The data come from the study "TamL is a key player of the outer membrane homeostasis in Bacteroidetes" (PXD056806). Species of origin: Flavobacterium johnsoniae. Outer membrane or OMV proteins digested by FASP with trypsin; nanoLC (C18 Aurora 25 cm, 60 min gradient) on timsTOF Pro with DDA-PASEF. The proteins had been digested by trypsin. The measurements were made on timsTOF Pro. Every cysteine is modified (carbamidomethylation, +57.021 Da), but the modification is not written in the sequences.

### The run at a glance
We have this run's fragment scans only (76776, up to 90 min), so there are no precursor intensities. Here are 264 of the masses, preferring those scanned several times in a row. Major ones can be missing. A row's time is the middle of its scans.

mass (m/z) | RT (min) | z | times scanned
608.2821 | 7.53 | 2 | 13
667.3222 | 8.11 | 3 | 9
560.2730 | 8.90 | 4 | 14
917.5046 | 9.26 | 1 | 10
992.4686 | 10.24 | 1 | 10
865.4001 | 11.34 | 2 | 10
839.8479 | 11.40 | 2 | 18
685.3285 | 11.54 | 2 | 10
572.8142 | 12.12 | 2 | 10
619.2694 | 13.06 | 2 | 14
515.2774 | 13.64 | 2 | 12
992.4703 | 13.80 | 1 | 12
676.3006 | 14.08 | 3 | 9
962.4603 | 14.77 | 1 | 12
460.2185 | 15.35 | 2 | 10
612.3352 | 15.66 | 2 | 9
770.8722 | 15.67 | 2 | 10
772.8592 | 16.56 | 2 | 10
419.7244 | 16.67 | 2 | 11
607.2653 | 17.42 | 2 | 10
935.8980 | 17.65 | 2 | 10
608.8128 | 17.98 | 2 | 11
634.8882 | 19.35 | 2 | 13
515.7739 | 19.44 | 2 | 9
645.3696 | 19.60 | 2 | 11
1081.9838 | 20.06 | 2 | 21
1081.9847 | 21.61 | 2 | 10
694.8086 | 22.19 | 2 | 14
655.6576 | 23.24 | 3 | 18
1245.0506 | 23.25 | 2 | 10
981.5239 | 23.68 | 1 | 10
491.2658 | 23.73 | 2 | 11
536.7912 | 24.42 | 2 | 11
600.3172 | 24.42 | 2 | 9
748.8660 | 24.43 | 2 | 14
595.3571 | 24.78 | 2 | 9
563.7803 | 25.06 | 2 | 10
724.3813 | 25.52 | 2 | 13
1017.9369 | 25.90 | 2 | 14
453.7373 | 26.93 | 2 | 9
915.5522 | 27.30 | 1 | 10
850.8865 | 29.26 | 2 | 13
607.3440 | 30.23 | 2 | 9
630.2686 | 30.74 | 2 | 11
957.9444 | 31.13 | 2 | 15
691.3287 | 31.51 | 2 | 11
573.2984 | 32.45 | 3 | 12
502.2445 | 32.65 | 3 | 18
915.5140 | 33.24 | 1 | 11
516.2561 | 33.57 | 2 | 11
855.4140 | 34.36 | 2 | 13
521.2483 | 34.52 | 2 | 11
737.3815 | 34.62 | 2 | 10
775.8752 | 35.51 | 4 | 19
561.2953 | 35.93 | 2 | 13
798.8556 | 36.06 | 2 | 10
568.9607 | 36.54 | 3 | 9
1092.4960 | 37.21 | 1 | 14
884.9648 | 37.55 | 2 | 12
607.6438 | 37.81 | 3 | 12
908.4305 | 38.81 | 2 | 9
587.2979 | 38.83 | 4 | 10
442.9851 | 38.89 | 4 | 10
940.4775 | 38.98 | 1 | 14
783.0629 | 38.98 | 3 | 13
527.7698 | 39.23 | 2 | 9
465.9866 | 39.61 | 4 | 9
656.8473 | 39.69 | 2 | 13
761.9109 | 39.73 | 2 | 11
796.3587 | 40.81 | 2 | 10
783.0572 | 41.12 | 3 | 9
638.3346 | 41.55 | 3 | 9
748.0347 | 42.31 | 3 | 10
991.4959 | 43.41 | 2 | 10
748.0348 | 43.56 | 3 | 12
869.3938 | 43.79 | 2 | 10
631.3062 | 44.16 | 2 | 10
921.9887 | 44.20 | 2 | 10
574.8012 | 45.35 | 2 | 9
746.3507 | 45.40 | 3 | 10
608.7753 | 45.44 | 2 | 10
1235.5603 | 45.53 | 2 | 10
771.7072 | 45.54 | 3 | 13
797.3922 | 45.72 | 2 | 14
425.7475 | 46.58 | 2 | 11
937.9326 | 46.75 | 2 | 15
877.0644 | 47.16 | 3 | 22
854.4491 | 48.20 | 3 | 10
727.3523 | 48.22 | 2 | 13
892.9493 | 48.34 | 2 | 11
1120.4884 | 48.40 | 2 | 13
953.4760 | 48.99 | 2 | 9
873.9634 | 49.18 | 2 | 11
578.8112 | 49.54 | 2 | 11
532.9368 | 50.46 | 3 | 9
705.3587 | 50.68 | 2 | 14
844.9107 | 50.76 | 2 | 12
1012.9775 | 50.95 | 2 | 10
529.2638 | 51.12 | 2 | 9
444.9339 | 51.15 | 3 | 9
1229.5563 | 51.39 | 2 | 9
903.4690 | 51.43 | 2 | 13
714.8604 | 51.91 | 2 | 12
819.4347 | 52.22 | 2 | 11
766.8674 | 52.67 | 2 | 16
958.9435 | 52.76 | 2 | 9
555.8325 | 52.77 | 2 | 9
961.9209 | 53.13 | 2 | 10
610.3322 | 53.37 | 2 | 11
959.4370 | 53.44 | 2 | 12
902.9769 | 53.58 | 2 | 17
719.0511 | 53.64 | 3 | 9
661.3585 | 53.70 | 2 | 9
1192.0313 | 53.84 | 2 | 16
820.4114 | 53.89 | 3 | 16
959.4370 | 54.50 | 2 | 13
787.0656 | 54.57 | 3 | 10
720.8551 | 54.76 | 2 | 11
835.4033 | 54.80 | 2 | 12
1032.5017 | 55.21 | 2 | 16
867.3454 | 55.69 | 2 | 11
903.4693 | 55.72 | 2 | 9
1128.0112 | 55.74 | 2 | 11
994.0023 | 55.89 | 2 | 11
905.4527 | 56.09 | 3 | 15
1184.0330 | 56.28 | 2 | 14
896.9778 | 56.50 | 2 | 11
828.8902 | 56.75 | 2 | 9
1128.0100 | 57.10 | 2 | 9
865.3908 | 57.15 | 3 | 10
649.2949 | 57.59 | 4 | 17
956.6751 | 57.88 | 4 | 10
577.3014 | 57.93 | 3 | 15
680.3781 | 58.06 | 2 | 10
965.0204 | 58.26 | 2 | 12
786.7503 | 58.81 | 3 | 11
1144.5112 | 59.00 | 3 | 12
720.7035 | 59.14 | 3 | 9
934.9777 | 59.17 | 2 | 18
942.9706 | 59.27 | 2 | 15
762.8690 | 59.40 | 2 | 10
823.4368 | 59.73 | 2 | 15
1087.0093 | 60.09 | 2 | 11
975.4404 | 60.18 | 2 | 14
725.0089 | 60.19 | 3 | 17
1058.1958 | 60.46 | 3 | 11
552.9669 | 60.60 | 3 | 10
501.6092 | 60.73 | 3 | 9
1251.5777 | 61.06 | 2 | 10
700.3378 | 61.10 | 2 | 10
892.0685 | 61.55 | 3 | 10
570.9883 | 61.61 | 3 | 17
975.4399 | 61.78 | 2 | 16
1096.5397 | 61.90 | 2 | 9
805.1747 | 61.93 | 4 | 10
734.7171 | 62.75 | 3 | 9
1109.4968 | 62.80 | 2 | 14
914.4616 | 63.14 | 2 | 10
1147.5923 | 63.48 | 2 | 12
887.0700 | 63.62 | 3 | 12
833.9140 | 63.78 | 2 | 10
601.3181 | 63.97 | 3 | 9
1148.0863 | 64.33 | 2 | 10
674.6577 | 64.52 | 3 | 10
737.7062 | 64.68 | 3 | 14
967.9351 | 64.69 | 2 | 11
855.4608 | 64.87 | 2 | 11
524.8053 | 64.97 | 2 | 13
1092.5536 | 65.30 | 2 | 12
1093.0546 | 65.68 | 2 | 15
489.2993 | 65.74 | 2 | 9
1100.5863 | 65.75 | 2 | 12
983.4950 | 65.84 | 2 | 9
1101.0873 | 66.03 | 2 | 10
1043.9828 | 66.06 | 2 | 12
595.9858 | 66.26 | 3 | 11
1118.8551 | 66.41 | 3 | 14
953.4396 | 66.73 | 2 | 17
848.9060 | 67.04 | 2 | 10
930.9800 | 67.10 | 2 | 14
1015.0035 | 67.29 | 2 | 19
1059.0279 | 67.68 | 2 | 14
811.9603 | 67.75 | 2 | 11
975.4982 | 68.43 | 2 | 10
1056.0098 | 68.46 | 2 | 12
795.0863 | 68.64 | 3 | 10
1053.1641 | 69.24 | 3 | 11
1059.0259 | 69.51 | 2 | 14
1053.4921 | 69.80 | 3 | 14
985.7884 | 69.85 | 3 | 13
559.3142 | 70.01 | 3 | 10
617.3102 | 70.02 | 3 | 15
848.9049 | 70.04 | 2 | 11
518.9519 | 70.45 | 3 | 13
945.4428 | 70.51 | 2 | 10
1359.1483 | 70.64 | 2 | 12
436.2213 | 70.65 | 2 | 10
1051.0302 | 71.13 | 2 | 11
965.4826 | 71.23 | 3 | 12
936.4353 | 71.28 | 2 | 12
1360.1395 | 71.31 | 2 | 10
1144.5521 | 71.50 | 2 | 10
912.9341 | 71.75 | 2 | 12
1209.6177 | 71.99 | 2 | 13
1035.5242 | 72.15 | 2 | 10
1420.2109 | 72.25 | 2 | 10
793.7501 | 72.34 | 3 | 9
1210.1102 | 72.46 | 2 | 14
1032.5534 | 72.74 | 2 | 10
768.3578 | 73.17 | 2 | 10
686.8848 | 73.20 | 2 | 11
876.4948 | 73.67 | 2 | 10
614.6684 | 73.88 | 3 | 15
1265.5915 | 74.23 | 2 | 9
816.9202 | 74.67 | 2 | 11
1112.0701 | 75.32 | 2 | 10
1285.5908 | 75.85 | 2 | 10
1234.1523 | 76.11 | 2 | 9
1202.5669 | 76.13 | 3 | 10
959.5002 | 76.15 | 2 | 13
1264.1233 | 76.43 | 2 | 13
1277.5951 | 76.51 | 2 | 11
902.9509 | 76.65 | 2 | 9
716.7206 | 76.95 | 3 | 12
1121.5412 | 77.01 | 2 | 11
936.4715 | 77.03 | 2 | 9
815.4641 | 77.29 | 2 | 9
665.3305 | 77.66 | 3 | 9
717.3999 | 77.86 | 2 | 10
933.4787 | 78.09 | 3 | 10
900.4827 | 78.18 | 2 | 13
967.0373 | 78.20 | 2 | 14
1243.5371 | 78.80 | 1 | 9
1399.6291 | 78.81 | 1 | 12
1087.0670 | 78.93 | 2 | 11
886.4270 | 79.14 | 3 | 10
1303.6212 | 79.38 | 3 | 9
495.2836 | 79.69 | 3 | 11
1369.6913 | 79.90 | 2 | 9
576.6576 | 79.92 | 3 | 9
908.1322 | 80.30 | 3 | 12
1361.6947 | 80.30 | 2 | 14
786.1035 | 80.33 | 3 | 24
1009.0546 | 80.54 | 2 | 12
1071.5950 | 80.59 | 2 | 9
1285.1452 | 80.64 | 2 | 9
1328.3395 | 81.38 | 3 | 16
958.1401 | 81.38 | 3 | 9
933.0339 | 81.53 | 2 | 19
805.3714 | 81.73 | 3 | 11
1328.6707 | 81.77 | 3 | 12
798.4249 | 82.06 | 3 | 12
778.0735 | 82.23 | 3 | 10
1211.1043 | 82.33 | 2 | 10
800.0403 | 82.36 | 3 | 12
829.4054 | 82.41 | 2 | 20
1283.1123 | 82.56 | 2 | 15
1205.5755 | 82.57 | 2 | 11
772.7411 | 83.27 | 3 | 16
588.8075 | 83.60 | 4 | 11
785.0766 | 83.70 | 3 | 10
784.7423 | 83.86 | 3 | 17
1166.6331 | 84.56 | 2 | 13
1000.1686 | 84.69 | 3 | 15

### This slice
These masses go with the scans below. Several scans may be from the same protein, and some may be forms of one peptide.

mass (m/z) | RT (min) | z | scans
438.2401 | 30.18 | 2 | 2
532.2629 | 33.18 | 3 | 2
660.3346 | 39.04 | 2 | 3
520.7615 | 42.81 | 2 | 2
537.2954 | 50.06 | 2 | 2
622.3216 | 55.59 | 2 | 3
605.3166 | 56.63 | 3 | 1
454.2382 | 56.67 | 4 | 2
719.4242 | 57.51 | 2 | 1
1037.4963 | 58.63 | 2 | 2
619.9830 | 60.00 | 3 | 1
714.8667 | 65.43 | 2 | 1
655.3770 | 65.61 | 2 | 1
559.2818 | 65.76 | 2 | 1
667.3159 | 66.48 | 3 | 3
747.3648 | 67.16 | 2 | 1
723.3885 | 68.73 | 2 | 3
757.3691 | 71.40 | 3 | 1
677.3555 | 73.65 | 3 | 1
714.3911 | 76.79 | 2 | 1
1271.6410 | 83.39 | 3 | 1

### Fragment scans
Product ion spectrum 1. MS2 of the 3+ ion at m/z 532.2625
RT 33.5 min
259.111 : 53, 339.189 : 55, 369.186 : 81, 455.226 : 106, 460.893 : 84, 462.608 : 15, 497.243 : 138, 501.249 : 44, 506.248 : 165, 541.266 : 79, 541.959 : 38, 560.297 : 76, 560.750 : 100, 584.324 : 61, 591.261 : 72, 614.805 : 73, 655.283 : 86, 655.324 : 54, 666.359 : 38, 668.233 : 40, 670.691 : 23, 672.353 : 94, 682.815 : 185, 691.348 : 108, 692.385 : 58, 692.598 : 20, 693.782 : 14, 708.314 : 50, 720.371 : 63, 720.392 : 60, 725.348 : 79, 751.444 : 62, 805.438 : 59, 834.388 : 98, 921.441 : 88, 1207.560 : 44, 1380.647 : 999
Marked peaks: 725.348 -> y6, 1380.647 -> y11, 460.893 -> y11³⁺, 672.353 -> b5, 708.314 -> y6-NH3, 655.324 -> b5-NH3
Proposed sequence: TIDWRPTYSVNDK
Reliability: more likely than not, 65%
Alternatives: none of these, less likely, 35%
Protein: DUF4350 domain-containing protein (SAMN05444388_10632, A0A1M5PTY6), if the peptide is right

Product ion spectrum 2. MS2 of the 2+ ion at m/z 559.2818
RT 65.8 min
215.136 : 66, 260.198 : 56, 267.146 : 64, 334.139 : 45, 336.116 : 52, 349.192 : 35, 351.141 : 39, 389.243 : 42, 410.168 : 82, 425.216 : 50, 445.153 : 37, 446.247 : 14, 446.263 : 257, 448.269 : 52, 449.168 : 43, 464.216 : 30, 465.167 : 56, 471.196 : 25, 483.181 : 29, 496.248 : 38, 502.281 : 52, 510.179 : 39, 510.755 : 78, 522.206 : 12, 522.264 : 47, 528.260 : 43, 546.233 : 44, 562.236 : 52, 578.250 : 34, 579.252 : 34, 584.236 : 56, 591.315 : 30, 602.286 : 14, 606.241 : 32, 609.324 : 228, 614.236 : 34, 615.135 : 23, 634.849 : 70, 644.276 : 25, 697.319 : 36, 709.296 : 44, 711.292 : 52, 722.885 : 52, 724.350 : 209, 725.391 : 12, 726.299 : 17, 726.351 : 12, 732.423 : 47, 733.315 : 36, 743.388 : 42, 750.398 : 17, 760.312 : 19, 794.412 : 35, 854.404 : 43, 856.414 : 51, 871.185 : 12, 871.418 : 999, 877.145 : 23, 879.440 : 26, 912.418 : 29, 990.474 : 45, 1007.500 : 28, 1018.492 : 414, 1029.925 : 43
Marked peaks: 260.198 -> y2 +LK, 389.243 -> y3 +E, 446.263 -> y4 +G, 609.324 -> y5 +Y, 724.350 -> y6 +D, 871.418 -> y7 +F, 1018.492 -> y8 +F, 591.315 -> y5-H2O, 854.404 -> y7-NH3
Proposed sequence: VFFDYGELK
Reliability: almost certain, 99%
Alternatives: none
Protein: Ribosomal RNA small subunit methyltransferase H (rsmH, A5FIX6)

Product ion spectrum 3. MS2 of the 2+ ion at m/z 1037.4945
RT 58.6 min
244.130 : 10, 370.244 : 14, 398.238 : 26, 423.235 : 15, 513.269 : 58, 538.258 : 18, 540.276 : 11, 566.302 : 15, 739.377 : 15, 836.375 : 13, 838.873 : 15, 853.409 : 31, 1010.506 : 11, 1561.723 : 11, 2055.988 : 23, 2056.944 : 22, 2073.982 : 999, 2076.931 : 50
Marked peaks: 423.235 -> y3 +FTR, 538.258 -> y4 +D, 1010.506 -> y9, 1561.723 -> y14, 838.873 -> y15²⁺ +D, 398.238 -> b4, 513.269 -> b5 +D, 853.409 -> b8 +PEN, 836.375 -> b8-NH3, 370.244 -> a4, 2073.982 -> precursor
Proposed sequence: LGNIDPENPNNASSIDFTR
Reliability: highly likely, 90%
Alternatives: none
Protein: TonB-dependent receptor, plug (Fjoh_0118, A5FNS1)

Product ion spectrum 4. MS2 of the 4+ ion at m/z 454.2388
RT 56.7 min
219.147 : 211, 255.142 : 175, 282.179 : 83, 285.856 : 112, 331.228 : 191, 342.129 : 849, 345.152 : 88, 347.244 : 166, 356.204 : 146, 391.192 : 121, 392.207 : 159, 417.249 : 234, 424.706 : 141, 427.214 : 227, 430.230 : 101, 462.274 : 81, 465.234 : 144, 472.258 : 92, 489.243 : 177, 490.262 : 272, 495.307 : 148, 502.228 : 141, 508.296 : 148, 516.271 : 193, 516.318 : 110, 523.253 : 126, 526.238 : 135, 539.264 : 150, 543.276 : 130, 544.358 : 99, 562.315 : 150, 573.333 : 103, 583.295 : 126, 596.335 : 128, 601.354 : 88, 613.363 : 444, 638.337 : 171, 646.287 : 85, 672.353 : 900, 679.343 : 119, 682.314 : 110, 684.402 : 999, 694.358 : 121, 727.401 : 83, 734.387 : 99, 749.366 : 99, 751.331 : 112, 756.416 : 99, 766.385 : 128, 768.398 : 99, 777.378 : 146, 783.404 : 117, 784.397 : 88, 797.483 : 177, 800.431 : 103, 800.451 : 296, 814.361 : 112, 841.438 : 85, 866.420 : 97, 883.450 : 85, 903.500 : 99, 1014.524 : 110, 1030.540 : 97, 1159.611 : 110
Marked peaks: 331.228 -> y3 +LAK, 672.353 -> y6 +PED, 800.451 -> y7 +K, 1030.540 -> y9 +ET, 391.192 -> b3 +FDK, 490.262 -> b4 +V, 784.397 -> b6 +FF, 783.404 -> y7-NH3, 392.207 -> y7-NH3²⁺, 1159.611 -> y10-H2O, 472.258 -> b4-H2O, 766.385 -> b6-H2O, 342.129 -> int. PED, 523.253 -> int. VFFE
Proposed sequence: FDKVFFETKPEDLAK
Reliability: highly likely, 90%
Alternatives: none
Protein: GldB (gldB, Q9WWY2)

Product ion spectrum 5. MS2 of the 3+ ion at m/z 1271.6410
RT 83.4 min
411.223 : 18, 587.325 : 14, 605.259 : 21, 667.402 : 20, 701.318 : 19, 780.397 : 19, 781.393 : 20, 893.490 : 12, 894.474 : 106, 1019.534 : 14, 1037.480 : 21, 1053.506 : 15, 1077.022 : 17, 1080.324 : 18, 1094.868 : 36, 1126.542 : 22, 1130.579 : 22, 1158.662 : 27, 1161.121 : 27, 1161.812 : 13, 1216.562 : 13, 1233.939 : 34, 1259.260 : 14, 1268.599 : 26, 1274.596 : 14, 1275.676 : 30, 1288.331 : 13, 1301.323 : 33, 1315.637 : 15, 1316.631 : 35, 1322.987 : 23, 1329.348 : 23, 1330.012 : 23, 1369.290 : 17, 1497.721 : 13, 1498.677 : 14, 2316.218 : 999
Marked peaks: no assignments
Proposed sequence: unidentified

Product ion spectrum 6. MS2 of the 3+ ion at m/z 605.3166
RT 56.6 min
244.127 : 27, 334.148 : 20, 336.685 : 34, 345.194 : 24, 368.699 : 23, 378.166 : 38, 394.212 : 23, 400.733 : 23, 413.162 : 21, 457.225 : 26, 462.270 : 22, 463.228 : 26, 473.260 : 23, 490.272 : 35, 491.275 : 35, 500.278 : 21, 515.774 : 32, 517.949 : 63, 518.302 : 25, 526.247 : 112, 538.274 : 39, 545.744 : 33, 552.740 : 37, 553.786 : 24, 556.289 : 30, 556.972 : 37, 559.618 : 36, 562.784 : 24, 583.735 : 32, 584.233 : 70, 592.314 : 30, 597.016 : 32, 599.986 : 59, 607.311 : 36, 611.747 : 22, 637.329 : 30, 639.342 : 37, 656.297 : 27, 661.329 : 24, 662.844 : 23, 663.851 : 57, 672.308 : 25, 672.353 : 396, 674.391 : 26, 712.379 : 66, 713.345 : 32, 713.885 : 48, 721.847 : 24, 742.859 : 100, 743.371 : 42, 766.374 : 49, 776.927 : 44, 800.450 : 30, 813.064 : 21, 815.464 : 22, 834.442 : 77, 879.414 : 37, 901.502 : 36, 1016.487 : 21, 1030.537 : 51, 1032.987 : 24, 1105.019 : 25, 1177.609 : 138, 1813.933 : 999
The same neutral mass as scan 4, at another charge and at about the same time. The peaks in common include that scan's b4, y6, y7 and y9.
Marked peaks: 672.353 -> y6, 336.685 -> y6²⁺, 800.450 -> y7 +K, 400.733 -> y7²⁺, 901.502 -> y8 +T, 1030.537 -> y9 +E, 515.774 -> y9²⁺, 1177.609 -> y10 +F, 662.844 -> y11²⁺ +F, 712.379 -> y12²⁺ +V, 517.949 -> y13³⁺ +K, 490.272 -> b4, 637.329 -> b5 +F, 457.225 -> b7²⁺ +FE, 562.784 -> b9-H2O²⁺, 462.270 -> a4, 1813.933 -> precursor, 378.166 -> int. FET, 394.212 -> int. VFF, 526.247 -> int. PEDLA
Proposed sequence: FDKVFFETKPEDLAK
Reliability: almost certain, 99%
Alternatives: none
Protein: GldB (gldB, Q9WWY2)

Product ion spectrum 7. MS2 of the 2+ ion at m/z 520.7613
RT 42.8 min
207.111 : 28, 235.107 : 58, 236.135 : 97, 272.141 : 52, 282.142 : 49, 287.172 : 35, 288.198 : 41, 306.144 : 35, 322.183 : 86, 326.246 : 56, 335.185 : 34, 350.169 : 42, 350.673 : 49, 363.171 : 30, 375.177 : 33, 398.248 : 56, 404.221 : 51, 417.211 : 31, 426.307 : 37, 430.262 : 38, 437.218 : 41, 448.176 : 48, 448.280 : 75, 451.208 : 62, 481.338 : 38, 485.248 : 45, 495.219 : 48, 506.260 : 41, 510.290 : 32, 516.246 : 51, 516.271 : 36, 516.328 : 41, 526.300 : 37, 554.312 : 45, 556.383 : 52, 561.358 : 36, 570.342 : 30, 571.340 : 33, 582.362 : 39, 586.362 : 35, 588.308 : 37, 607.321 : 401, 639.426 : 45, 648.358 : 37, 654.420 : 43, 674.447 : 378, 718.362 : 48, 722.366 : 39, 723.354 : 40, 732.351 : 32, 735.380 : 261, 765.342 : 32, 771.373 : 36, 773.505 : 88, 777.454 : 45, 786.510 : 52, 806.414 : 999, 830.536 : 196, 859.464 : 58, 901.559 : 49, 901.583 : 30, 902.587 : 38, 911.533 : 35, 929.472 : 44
Marked peaks: 322.183 -> y2 +FR, 437.218 -> y3 +D, 607.321 -> y5 +GL, 735.380 -> y6 +Q, 806.414 -> y7 +A, 485.248 -> y8²⁺ +Y, 235.107 -> b2 +AY, 306.144 -> b3 +A, 718.362 -> y6-NH3, 207.111 -> a2
Proposed sequence: AYAQGLDFR
Reliability: almost certain, 99%
Alternatives: none
Protein: TonB-dependent receptor, plug (Fjoh_0118, A5FNS1)

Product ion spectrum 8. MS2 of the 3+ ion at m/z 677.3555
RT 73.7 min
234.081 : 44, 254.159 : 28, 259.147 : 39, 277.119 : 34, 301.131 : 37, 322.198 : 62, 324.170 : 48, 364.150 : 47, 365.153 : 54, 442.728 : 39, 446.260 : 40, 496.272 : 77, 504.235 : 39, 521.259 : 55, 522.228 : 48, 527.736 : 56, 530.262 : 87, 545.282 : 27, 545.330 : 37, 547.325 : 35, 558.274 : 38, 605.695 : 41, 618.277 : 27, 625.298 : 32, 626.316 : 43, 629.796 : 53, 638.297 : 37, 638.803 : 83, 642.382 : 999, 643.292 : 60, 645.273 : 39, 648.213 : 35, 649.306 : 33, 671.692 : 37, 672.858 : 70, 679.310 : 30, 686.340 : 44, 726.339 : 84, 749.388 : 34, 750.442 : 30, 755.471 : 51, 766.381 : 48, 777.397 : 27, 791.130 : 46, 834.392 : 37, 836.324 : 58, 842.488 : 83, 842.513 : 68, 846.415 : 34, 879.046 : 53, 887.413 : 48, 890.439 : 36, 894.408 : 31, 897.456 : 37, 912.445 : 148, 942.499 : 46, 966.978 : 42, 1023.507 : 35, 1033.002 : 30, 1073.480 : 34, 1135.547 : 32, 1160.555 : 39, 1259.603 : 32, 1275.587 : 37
Marked peaks: 446.260 -> y4, 545.330 -> y5 +V, 642.382 -> y6 +P, 755.471 -> y7 +I, 912.445 -> b8, 530.262 -> b9²⁺ +F, 1275.587 -> b11 +ES, 638.297 -> b11²⁺, 521.259 -> b9-H2O²⁺, 277.119 -> int. FE, 364.150 -> int. FES
Proposed sequence: VSTKEYGFFESIPVGLEK
Reliability: highly likely, 90%
Alternatives: none
Protein: Zinc metalloprotease (Fjoh_1159, A5FKS9)

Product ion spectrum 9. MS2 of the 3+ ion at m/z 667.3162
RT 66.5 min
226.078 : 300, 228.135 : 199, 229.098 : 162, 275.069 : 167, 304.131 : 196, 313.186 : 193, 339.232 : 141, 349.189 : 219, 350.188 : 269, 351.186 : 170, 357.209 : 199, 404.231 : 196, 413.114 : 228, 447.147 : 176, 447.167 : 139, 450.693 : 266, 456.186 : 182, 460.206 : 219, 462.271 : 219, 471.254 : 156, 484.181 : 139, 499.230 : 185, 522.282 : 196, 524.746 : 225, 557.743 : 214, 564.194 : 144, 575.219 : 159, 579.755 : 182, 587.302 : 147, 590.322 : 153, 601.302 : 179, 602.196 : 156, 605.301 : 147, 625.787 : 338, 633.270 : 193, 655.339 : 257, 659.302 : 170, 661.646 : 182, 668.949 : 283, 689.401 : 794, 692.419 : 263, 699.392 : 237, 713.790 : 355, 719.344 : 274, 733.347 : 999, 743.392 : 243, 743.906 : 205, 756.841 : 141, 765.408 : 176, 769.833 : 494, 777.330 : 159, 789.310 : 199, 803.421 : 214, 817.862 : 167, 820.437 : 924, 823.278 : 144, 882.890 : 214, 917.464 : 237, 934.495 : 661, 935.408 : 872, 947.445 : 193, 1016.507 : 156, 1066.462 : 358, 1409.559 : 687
Marked peaks: 349.189 -> y3 +MAK, 462.271 -> y4 +I, 689.401 -> y6 +NI, 820.437 -> y7 +M, 934.495 -> y8 +N, 357.209 -> b3 +KVE, 471.254 -> b4 +N, 733.347 -> b6 +FD, 935.408 -> b8 +SD, 1066.462 -> b9 +M, 769.833 -> b13²⁺, 803.421 -> y7-NH3, 917.464 -> y8-NH3, 524.746 -> y9-NH3²⁺, 625.787 -> y11-NH3²⁺, 756.841 -> y13-NH3²⁺, 601.302 -> b5-NH3, 817.862 -> b14-NH3²⁺, 882.890 -> b15-H2O²⁺, 661.646 -> precursor-NH3³⁺, 228.135 -> int. NI
Proposed sequence: KVENFDSDMNMNIIMAK
Reliability: almost certain, 99%
Alternatives: none
Protein: Zinc metalloprotease (Fjoh_1159, A5FKS9)

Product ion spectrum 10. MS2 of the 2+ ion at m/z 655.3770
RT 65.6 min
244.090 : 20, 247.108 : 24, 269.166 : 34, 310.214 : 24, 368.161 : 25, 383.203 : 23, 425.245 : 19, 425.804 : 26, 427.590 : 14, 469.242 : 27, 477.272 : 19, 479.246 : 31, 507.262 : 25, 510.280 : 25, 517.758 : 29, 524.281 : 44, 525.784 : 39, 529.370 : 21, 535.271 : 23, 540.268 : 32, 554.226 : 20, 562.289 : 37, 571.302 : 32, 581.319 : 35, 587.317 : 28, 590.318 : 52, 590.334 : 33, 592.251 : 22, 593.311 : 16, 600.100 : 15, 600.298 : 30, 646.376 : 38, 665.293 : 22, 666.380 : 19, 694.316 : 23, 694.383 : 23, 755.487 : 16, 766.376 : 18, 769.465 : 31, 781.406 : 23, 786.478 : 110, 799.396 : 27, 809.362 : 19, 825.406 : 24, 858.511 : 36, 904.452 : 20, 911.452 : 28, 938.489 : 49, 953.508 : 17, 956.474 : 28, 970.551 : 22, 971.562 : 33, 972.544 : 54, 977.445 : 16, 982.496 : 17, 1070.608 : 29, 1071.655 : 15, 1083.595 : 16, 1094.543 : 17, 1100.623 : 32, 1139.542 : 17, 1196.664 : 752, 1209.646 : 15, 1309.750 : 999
Marked peaks: 786.478 -> y7, 971.562 -> y9 +NA, 1196.664 -> y12 +PGA, 524.281 -> b6, 694.383 -> b8 +GI, 477.272 -> y9-H2O²⁺, 590.318 -> y12-NH3²⁺, 507.262 -> b6-NH3, 646.376 -> precursor-H2O²⁺, 1309.750 -> precursor
Proposed sequence: IPGANAGIENILK
Reliability: highly likely, 90%
Alternatives: none
Protein: TonB-dependent receptor, plug (Fjoh_0118, A5FNS1)

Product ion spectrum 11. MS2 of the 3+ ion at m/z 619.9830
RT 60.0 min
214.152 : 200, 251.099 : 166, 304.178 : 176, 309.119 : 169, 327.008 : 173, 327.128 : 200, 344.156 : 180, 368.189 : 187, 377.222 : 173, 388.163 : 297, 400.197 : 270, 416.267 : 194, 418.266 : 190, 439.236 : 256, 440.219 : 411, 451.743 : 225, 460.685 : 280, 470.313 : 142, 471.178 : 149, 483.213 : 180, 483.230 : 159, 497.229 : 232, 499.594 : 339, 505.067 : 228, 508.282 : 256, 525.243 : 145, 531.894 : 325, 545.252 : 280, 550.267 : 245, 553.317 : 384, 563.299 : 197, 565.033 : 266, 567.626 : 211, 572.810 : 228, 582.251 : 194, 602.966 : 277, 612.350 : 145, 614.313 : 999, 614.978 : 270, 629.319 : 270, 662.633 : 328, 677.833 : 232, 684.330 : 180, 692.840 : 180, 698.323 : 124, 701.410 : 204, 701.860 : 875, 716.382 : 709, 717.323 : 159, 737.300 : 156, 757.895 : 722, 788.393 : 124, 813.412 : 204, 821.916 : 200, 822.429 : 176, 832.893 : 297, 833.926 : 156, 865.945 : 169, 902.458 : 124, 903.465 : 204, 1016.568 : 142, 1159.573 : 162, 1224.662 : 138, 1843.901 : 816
Marked peaks: 416.267 -> y4, 553.317 -> y5 +H, 716.382 -> y6 +Y, 902.458 -> y7 +W, 451.743 -> y7²⁺, 508.282 -> y8²⁺ +I, 629.319 -> y10²⁺ +NQ, 757.895 -> y13²⁺ +LGS, 821.916 -> y14²⁺ +Q, 344.156 -> b3 +QSQ, 692.840 -> y12-NH3²⁺, 813.412 -> y14-NH3²⁺, 327.128 -> b3-NH3, 439.236 -> b4-H2O, 440.219 -> b4-NH3, 497.229 -> b5-NH3, 698.323 -> b7-NH3, 614.313 -> precursor-NH3³⁺
Proposed sequence: QSQLGSNQIWYHLGAR
Reliability: almost certain, 99%
Alternatives: none
Protein: TonB-dependent receptor, plug (Fjoh_0118, A5FNS1)

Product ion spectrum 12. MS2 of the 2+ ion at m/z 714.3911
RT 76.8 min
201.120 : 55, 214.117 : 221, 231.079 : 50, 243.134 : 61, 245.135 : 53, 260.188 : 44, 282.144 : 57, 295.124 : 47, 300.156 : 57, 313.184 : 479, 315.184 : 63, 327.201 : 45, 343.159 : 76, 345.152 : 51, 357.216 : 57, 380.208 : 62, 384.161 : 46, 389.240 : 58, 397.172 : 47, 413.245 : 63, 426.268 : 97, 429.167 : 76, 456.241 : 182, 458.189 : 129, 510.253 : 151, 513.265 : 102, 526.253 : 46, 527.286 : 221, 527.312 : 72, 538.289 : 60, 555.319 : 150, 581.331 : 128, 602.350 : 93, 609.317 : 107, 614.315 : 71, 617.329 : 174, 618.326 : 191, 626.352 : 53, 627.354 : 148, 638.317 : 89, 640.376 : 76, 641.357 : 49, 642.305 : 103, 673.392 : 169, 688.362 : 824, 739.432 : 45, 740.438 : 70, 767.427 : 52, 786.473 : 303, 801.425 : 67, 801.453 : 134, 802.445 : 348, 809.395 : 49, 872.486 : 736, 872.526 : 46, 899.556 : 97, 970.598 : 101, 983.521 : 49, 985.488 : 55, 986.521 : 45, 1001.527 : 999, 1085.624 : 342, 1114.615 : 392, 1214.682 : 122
Marked peaks: 389.240 -> y3 +ELK, 602.350 -> y5 +NV, 673.392 -> y6 +A, 786.473 -> y7 +I, 899.556 -> y8 +L, 970.598 -> y9 +A, 1085.624 -> y10 +D, 343.159 -> b3 +NDL, 458.189 -> b4 +D, 642.305 -> b6 +AL, 809.395 -> b8-NH3, 614.315 -> a6
Proposed sequence: NDLDALIANVELK
Reliability: almost certain, 99%
Alternatives: none
Protein: TonB-dependent receptor, plug (Fjoh_0118, A5FNS1)
Apparently also in the isolation window: VNVLEAIANAGDIK/2 at m/z 713.90, with 214.117 -> b2, 617.329 -> y6, 626.352 -> b6, 688.362 -> y7, 739.432 -> b7, 801.453 -> y8, 872.486 -> y9, 1001.527 -> y10, 1114.615 -> y11

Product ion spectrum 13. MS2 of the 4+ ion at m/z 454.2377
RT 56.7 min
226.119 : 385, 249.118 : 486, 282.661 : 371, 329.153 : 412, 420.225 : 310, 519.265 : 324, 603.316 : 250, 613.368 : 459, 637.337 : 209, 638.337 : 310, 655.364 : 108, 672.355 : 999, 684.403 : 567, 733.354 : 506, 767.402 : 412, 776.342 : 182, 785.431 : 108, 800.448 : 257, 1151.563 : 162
The same neutral mass as scan 6, at another charge and at about the same time. The peaks in common include scan 6's b5, y6 and y7.
Marked peaks: 672.355 -> y6, 800.448 -> y7 +K, 637.337 -> b5, 733.354 -> b12-H2O²⁺
Proposed sequence: FDKVFFETKPEDLAK
Reliability: about even, 60%
Alternatives: none of these, about even, 40%
Protein: GldB (gldB, Q9WWY2), if the peptide is right

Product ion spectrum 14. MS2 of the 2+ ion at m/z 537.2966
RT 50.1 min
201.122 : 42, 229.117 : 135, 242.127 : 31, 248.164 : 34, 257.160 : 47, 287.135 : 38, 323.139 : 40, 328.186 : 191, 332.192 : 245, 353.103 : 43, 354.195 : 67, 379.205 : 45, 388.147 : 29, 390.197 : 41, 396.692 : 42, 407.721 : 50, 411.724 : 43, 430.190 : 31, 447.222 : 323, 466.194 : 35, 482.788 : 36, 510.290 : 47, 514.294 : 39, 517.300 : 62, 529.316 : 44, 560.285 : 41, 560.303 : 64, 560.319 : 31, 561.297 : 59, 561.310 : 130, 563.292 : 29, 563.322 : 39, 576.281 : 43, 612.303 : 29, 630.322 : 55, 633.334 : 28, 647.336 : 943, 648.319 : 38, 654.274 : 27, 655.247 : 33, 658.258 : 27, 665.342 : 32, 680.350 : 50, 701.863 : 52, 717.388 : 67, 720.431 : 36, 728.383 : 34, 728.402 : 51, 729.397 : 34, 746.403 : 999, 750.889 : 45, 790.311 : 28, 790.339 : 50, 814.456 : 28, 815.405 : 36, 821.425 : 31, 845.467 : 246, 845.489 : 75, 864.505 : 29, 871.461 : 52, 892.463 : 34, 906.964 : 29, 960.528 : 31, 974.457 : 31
Marked peaks: 332.192 -> y3 +GQK, 447.222 -> y4 +N[Deamidated], 560.303 -> y5 +L, 647.336 -> y6 +S, 746.403 -> y7 +V, 845.467 -> y8 +V, 229.117 -> b2 +DL, 328.186 -> b3 +V, 514.294 -> b5 +VS, 257.160 -> y2-H2O, 430.190 -> y4-NH3, 728.402 -> y7-H2O, 201.122 -> a2
Proposed sequence: DLVVSLN[Deamidated]GQK
Reliability: almost certain, 99%
Alternatives: none
Protein: Zinc metalloprotease (Fjoh_1159, A5FKS9)

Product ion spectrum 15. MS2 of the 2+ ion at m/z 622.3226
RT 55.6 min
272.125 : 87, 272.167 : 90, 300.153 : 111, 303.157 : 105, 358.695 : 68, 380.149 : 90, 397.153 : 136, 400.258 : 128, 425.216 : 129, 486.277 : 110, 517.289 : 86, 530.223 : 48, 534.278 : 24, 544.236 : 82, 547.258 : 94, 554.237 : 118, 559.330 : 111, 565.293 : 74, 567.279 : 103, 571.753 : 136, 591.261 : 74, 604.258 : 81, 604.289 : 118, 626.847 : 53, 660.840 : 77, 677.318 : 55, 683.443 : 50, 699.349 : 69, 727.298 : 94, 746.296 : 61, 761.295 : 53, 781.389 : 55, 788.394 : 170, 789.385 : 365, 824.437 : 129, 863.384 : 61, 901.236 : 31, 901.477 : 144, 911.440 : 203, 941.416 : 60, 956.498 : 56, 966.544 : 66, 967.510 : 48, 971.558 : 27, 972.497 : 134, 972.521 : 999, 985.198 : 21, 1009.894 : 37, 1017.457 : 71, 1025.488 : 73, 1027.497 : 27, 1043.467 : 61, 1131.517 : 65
Marked peaks: 559.330 -> y5, 788.394 -> y7 +DN, 901.477 -> y8 +I, 972.521 -> y9 +A, 272.125 -> b3 +DGV, 300.153 -> int. AID
Proposed sequence: DGVAIDNPAMLK
Reliability: highly likely, 90%
Alternatives: none
Protein: Zinc metalloprotease (Fjoh_1159, A5FKS9)

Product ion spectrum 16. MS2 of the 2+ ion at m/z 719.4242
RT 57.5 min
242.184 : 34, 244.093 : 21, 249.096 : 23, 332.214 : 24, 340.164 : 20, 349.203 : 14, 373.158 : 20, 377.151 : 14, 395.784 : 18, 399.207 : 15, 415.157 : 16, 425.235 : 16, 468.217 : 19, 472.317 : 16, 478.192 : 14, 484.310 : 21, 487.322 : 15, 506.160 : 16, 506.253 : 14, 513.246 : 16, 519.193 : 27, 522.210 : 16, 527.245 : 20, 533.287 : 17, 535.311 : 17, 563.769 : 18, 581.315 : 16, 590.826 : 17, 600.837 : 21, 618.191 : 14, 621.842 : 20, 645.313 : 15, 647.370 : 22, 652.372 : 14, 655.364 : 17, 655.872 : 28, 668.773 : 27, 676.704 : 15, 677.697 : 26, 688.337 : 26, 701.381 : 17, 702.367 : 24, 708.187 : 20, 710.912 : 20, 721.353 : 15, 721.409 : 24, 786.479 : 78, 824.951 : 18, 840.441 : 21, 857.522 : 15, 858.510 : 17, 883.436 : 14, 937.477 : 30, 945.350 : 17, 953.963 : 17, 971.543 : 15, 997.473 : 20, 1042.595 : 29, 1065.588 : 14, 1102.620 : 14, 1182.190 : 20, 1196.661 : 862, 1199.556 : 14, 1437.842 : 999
Relative to scan 10, this peptide measures about 128.09 Da heavier. The peaks in common include scan 10's y7, y9 and y12. Moved by the same mass: that scan's b6 to 652.372 (b7 here).
Marked peaks: 487.322 -> y4, 786.479 -> y7 +GIE, 857.522 -> y8 +A, 971.543 -> y9 +N, 1042.595 -> y10 +A, 1196.661 -> y12 +PG, 655.364 -> y13²⁺ +I, 242.184 -> b2 +KI, 652.372 -> b7, 1065.588 -> b11, 533.287 -> b11²⁺, 581.315 -> b12-NH3²⁺, 710.912 -> precursor-NH3²⁺, 1437.842 -> precursor, 340.164 -> int. PGAN, 468.217 -> int. PGANAG
Proposed sequence: KIPGANAGIENILK
Reliability: almost certain, 99%
Alternatives: none
Protein: TonB-dependent receptor, plug (Fjoh_0118, A5FNS1)

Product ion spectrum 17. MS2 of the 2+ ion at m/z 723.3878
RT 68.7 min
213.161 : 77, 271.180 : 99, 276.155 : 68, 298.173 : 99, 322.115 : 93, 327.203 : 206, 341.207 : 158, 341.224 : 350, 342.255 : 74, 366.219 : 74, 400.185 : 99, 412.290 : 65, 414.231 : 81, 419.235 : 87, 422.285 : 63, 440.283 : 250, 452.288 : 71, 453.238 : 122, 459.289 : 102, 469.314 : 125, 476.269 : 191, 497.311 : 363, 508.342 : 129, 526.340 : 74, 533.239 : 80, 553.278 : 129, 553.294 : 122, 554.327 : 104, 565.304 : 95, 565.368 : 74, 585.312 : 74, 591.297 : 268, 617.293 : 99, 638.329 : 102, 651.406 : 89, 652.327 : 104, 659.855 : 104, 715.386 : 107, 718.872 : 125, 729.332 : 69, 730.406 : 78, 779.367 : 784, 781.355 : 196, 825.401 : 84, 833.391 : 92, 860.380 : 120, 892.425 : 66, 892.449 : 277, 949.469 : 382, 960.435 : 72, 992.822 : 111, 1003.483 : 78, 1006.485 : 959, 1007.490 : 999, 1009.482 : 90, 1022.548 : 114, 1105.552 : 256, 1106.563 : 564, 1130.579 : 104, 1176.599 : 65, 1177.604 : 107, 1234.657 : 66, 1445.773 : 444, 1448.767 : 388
Marked peaks: 276.155 -> y2 +EK, 476.269 -> y4 +SL, 591.297 -> y5 +D, 779.367 -> y7 +GM, 892.449 -> y8 +L, 949.469 -> y9 +G, 1006.485 -> y10 +G, 1105.552 -> y11 +V, 553.278 -> y11²⁺, 1176.599 -> y12 +A, 638.329 -> y13²⁺ +V, 341.224 -> b4, 440.283 -> b5 +V, 497.311 -> b6 +G, 554.327 -> b7 +G, 412.290 -> a5, 469.314 -> a6, 327.203 -> int. GVAV, 1007.490 -> y10 M+1
Proposed sequence: LGVAVGGLGMDSLEK
Reliability: almost certain, 99%
Alternatives: none
Protein: Zinc metalloprotease (Fjoh_1159, A5FKS9)

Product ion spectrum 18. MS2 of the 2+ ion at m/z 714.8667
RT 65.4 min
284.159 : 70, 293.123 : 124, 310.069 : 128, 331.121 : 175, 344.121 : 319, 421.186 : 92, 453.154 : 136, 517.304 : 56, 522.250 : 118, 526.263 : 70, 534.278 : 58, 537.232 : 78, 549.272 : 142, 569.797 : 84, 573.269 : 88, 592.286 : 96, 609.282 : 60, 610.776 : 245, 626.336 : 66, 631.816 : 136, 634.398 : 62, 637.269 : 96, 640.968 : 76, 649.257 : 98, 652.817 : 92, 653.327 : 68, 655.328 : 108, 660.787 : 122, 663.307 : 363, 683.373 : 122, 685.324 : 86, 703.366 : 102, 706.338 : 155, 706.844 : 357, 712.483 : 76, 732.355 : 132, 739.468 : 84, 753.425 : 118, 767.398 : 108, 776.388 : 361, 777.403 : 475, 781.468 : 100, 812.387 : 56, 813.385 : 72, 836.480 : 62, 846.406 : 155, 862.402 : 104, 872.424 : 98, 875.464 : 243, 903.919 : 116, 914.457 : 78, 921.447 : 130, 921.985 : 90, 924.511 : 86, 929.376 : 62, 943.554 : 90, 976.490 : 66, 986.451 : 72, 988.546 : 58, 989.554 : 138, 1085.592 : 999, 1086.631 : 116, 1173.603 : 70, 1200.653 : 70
Marked peaks: 421.186 -> y4, 534.278 -> y5 +L, 663.307 -> y6 +E, 776.388 -> y7 +L, 875.464 -> y8 +V, 988.546 -> y9 +L, 1085.592 -> y10 +P, 344.121 -> b3 +NDN, 653.327 -> b6 +PLV, 537.232 -> b5-NH3, 706.338 -> precursor-NH3²⁺
Proposed sequence: NDNPLVLELGCGK
Reliability: highly likely, 90%
Alternatives: none
Protein: tRNA (guanine-N(7)-)-methyltransferase (trmB, A0A1M5GXB0)

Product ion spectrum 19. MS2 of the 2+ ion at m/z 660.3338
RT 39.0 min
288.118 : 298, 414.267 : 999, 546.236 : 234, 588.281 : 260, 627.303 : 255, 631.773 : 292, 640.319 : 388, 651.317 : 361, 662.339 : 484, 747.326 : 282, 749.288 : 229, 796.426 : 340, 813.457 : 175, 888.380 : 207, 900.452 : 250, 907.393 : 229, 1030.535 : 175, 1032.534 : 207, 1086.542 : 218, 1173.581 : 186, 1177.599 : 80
Marked peaks: no assignments
Proposed sequence: no confident match

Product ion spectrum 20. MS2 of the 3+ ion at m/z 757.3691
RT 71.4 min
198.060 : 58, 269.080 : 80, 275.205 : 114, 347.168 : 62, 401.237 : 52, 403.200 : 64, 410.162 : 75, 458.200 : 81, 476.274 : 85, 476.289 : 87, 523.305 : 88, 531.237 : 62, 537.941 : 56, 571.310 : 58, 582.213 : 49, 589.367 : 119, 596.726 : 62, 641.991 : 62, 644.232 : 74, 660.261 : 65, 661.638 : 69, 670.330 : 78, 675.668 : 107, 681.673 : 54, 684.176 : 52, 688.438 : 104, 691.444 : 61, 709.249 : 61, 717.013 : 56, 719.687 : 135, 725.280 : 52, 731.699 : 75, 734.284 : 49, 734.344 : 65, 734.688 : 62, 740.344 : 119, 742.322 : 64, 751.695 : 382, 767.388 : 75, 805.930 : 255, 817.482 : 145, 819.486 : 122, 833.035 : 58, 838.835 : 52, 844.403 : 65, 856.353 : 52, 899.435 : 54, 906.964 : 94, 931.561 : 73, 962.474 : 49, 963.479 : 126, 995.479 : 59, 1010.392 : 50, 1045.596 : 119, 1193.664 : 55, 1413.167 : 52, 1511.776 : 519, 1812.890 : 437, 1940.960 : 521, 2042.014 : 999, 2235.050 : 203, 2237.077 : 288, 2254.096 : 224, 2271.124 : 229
Marked peaks: 275.205 -> y2 +KK, 476.289 -> y4 +SN, 589.367 -> y5 +I, 688.438 -> y6 +V, 817.482 -> y7 +E, 1045.596 -> y9 +DI, 523.305 -> y9²⁺, 1511.776 -> y13, 805.930 -> y14²⁺ +V, 1812.890 -> y16 +SD, 906.964 -> y16²⁺, 1940.960 -> y17 +Q, 2042.014 -> y18 +T, 458.200 -> b4, 660.261 -> b6 +SD, 962.474 -> y17-NH3²⁺, 856.353 -> b8-H2O, 751.695 -> precursor-NH3³⁺
Proposed sequence: NNTQSDVN[Deamidated]GFFDIEVISNKK
Reliability: highly likely, 85%
Alternatives: none of these, less likely, 15%
Protein: TonB-dependent receptor, plug (Fjoh_0118, A5FNS1)

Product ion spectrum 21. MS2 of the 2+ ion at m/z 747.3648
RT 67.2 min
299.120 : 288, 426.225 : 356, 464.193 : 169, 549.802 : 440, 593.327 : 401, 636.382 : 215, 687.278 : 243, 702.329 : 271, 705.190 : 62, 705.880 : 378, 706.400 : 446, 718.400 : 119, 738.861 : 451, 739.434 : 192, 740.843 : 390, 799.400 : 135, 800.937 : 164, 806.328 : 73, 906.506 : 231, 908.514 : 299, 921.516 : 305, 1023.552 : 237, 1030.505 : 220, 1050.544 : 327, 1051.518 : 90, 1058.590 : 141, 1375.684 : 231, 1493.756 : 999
Marked peaks: 593.327 -> y5, 706.400 -> y6 +L, 921.516 -> y8 +SQ, 1050.544 -> y9 +E, 738.861 -> precursor-NH3²⁺
Proposed sequence: EWQESQLEFGLK
Reliability: highly likely, 90%
Alternatives: none
Protein: TonB-dependent receptor, plug (Fjoh_0118, A5FNS1)

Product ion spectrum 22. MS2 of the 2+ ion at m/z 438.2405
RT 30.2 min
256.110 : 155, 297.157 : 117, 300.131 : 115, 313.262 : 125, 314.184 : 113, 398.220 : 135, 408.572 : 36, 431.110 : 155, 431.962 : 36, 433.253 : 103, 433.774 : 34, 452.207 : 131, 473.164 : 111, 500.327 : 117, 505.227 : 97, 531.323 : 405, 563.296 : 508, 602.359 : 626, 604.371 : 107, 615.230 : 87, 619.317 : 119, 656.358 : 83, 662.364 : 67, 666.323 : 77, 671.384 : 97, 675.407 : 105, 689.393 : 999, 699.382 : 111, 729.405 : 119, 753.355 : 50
Marked peaks: 531.323 -> y5, 602.359 -> y6 +A, 689.393 -> y7 +S, 314.184 -> y3-NH3, 671.384 -> y7-H2O, 256.110 -> b2-H2O
Proposed sequence: WSAVTGVR
Reliability: highly likely, 90%
Alternatives: none
Protein: TonB-dependent receptor, plug (Fjoh_0118, A5FNS1)

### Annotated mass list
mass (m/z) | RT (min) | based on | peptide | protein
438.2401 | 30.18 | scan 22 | WSAVTGVR | TonB-dependent receptor, plug (A5FNS1)
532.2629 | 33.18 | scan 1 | TIDWRPTYSVNDK (uncertain) | DUF4350 domain-containing protein (A0A1M5PTY6), if the peptide is right
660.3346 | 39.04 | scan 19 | unassigned | -
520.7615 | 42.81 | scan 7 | AYAQGLDFR | TonB-dependent receptor, plug (A5FNS1)
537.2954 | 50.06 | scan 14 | DLVVSLN[Deamidated]GQK | Zinc metalloprotease (A5FKS9)
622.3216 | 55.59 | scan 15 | DGVAIDNPAMLK | Zinc metalloprotease (A5FKS9)
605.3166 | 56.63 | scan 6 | FDKVFFETKPEDLAK | gldB
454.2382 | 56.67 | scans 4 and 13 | FDKVFFETKPEDLAK | gldB
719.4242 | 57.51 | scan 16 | KIPGANAGIENILK | TonB-dependent receptor, plug (A5FNS1)
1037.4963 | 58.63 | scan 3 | LGNIDPENPNNASSIDFTR | TonB-dependent receptor, plug (A5FNS1)
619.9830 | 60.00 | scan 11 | QSQLGSNQIWYHLGAR | TonB-dependent receptor, plug (A5FNS1)
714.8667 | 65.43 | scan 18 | NDNPLVLELGCGK | trmB
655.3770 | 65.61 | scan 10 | IPGANAGIENILK | TonB-dependent receptor, plug (A5FNS1)
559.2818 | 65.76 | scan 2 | VFFDYGELK | rsmH
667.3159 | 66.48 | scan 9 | KVENFDSDMNMNIIMAK | Zinc metalloprotease (A5FKS9)
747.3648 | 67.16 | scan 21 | EWQESQLEFGLK | TonB-dependent receptor, plug (A5FNS1)
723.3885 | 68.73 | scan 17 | LGVAVGGLGMDSLEK | Zinc metalloprotease (A5FKS9)
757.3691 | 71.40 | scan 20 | NNTQSDVN[Deamidated]GFFDIEVISNKK | TonB-dependent receptor, plug (A5FNS1)
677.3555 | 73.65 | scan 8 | VSTKEYGFFESIPVGLEK | Zinc metalloprotease (A5FKS9)
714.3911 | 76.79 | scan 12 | NDLDALIANVELK | TonB-dependent receptor, plug (A5FNS1)
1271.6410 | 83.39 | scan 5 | unassigned | -

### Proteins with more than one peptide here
- Scans 3, 7, 10, 11, 12, 16, 20, 21 and 22: 9 peptides of TonB-dependent receptor, plug (Fjoh_0118, A5FNS1). These scans cover residues 48-67, 131-144, 256-263, 386-404, 415-427, 431-442, 512-527 and 648-656 of its 821 residues.
- Scans 8, 9, 14, 15 and 17: 5 peptides of Zinc metalloprotease (Fjoh_1159, A5FKS9). These scans cover residues 140-151, 167-183, 239-248, 290-304 and 310-327 of its 447 residues.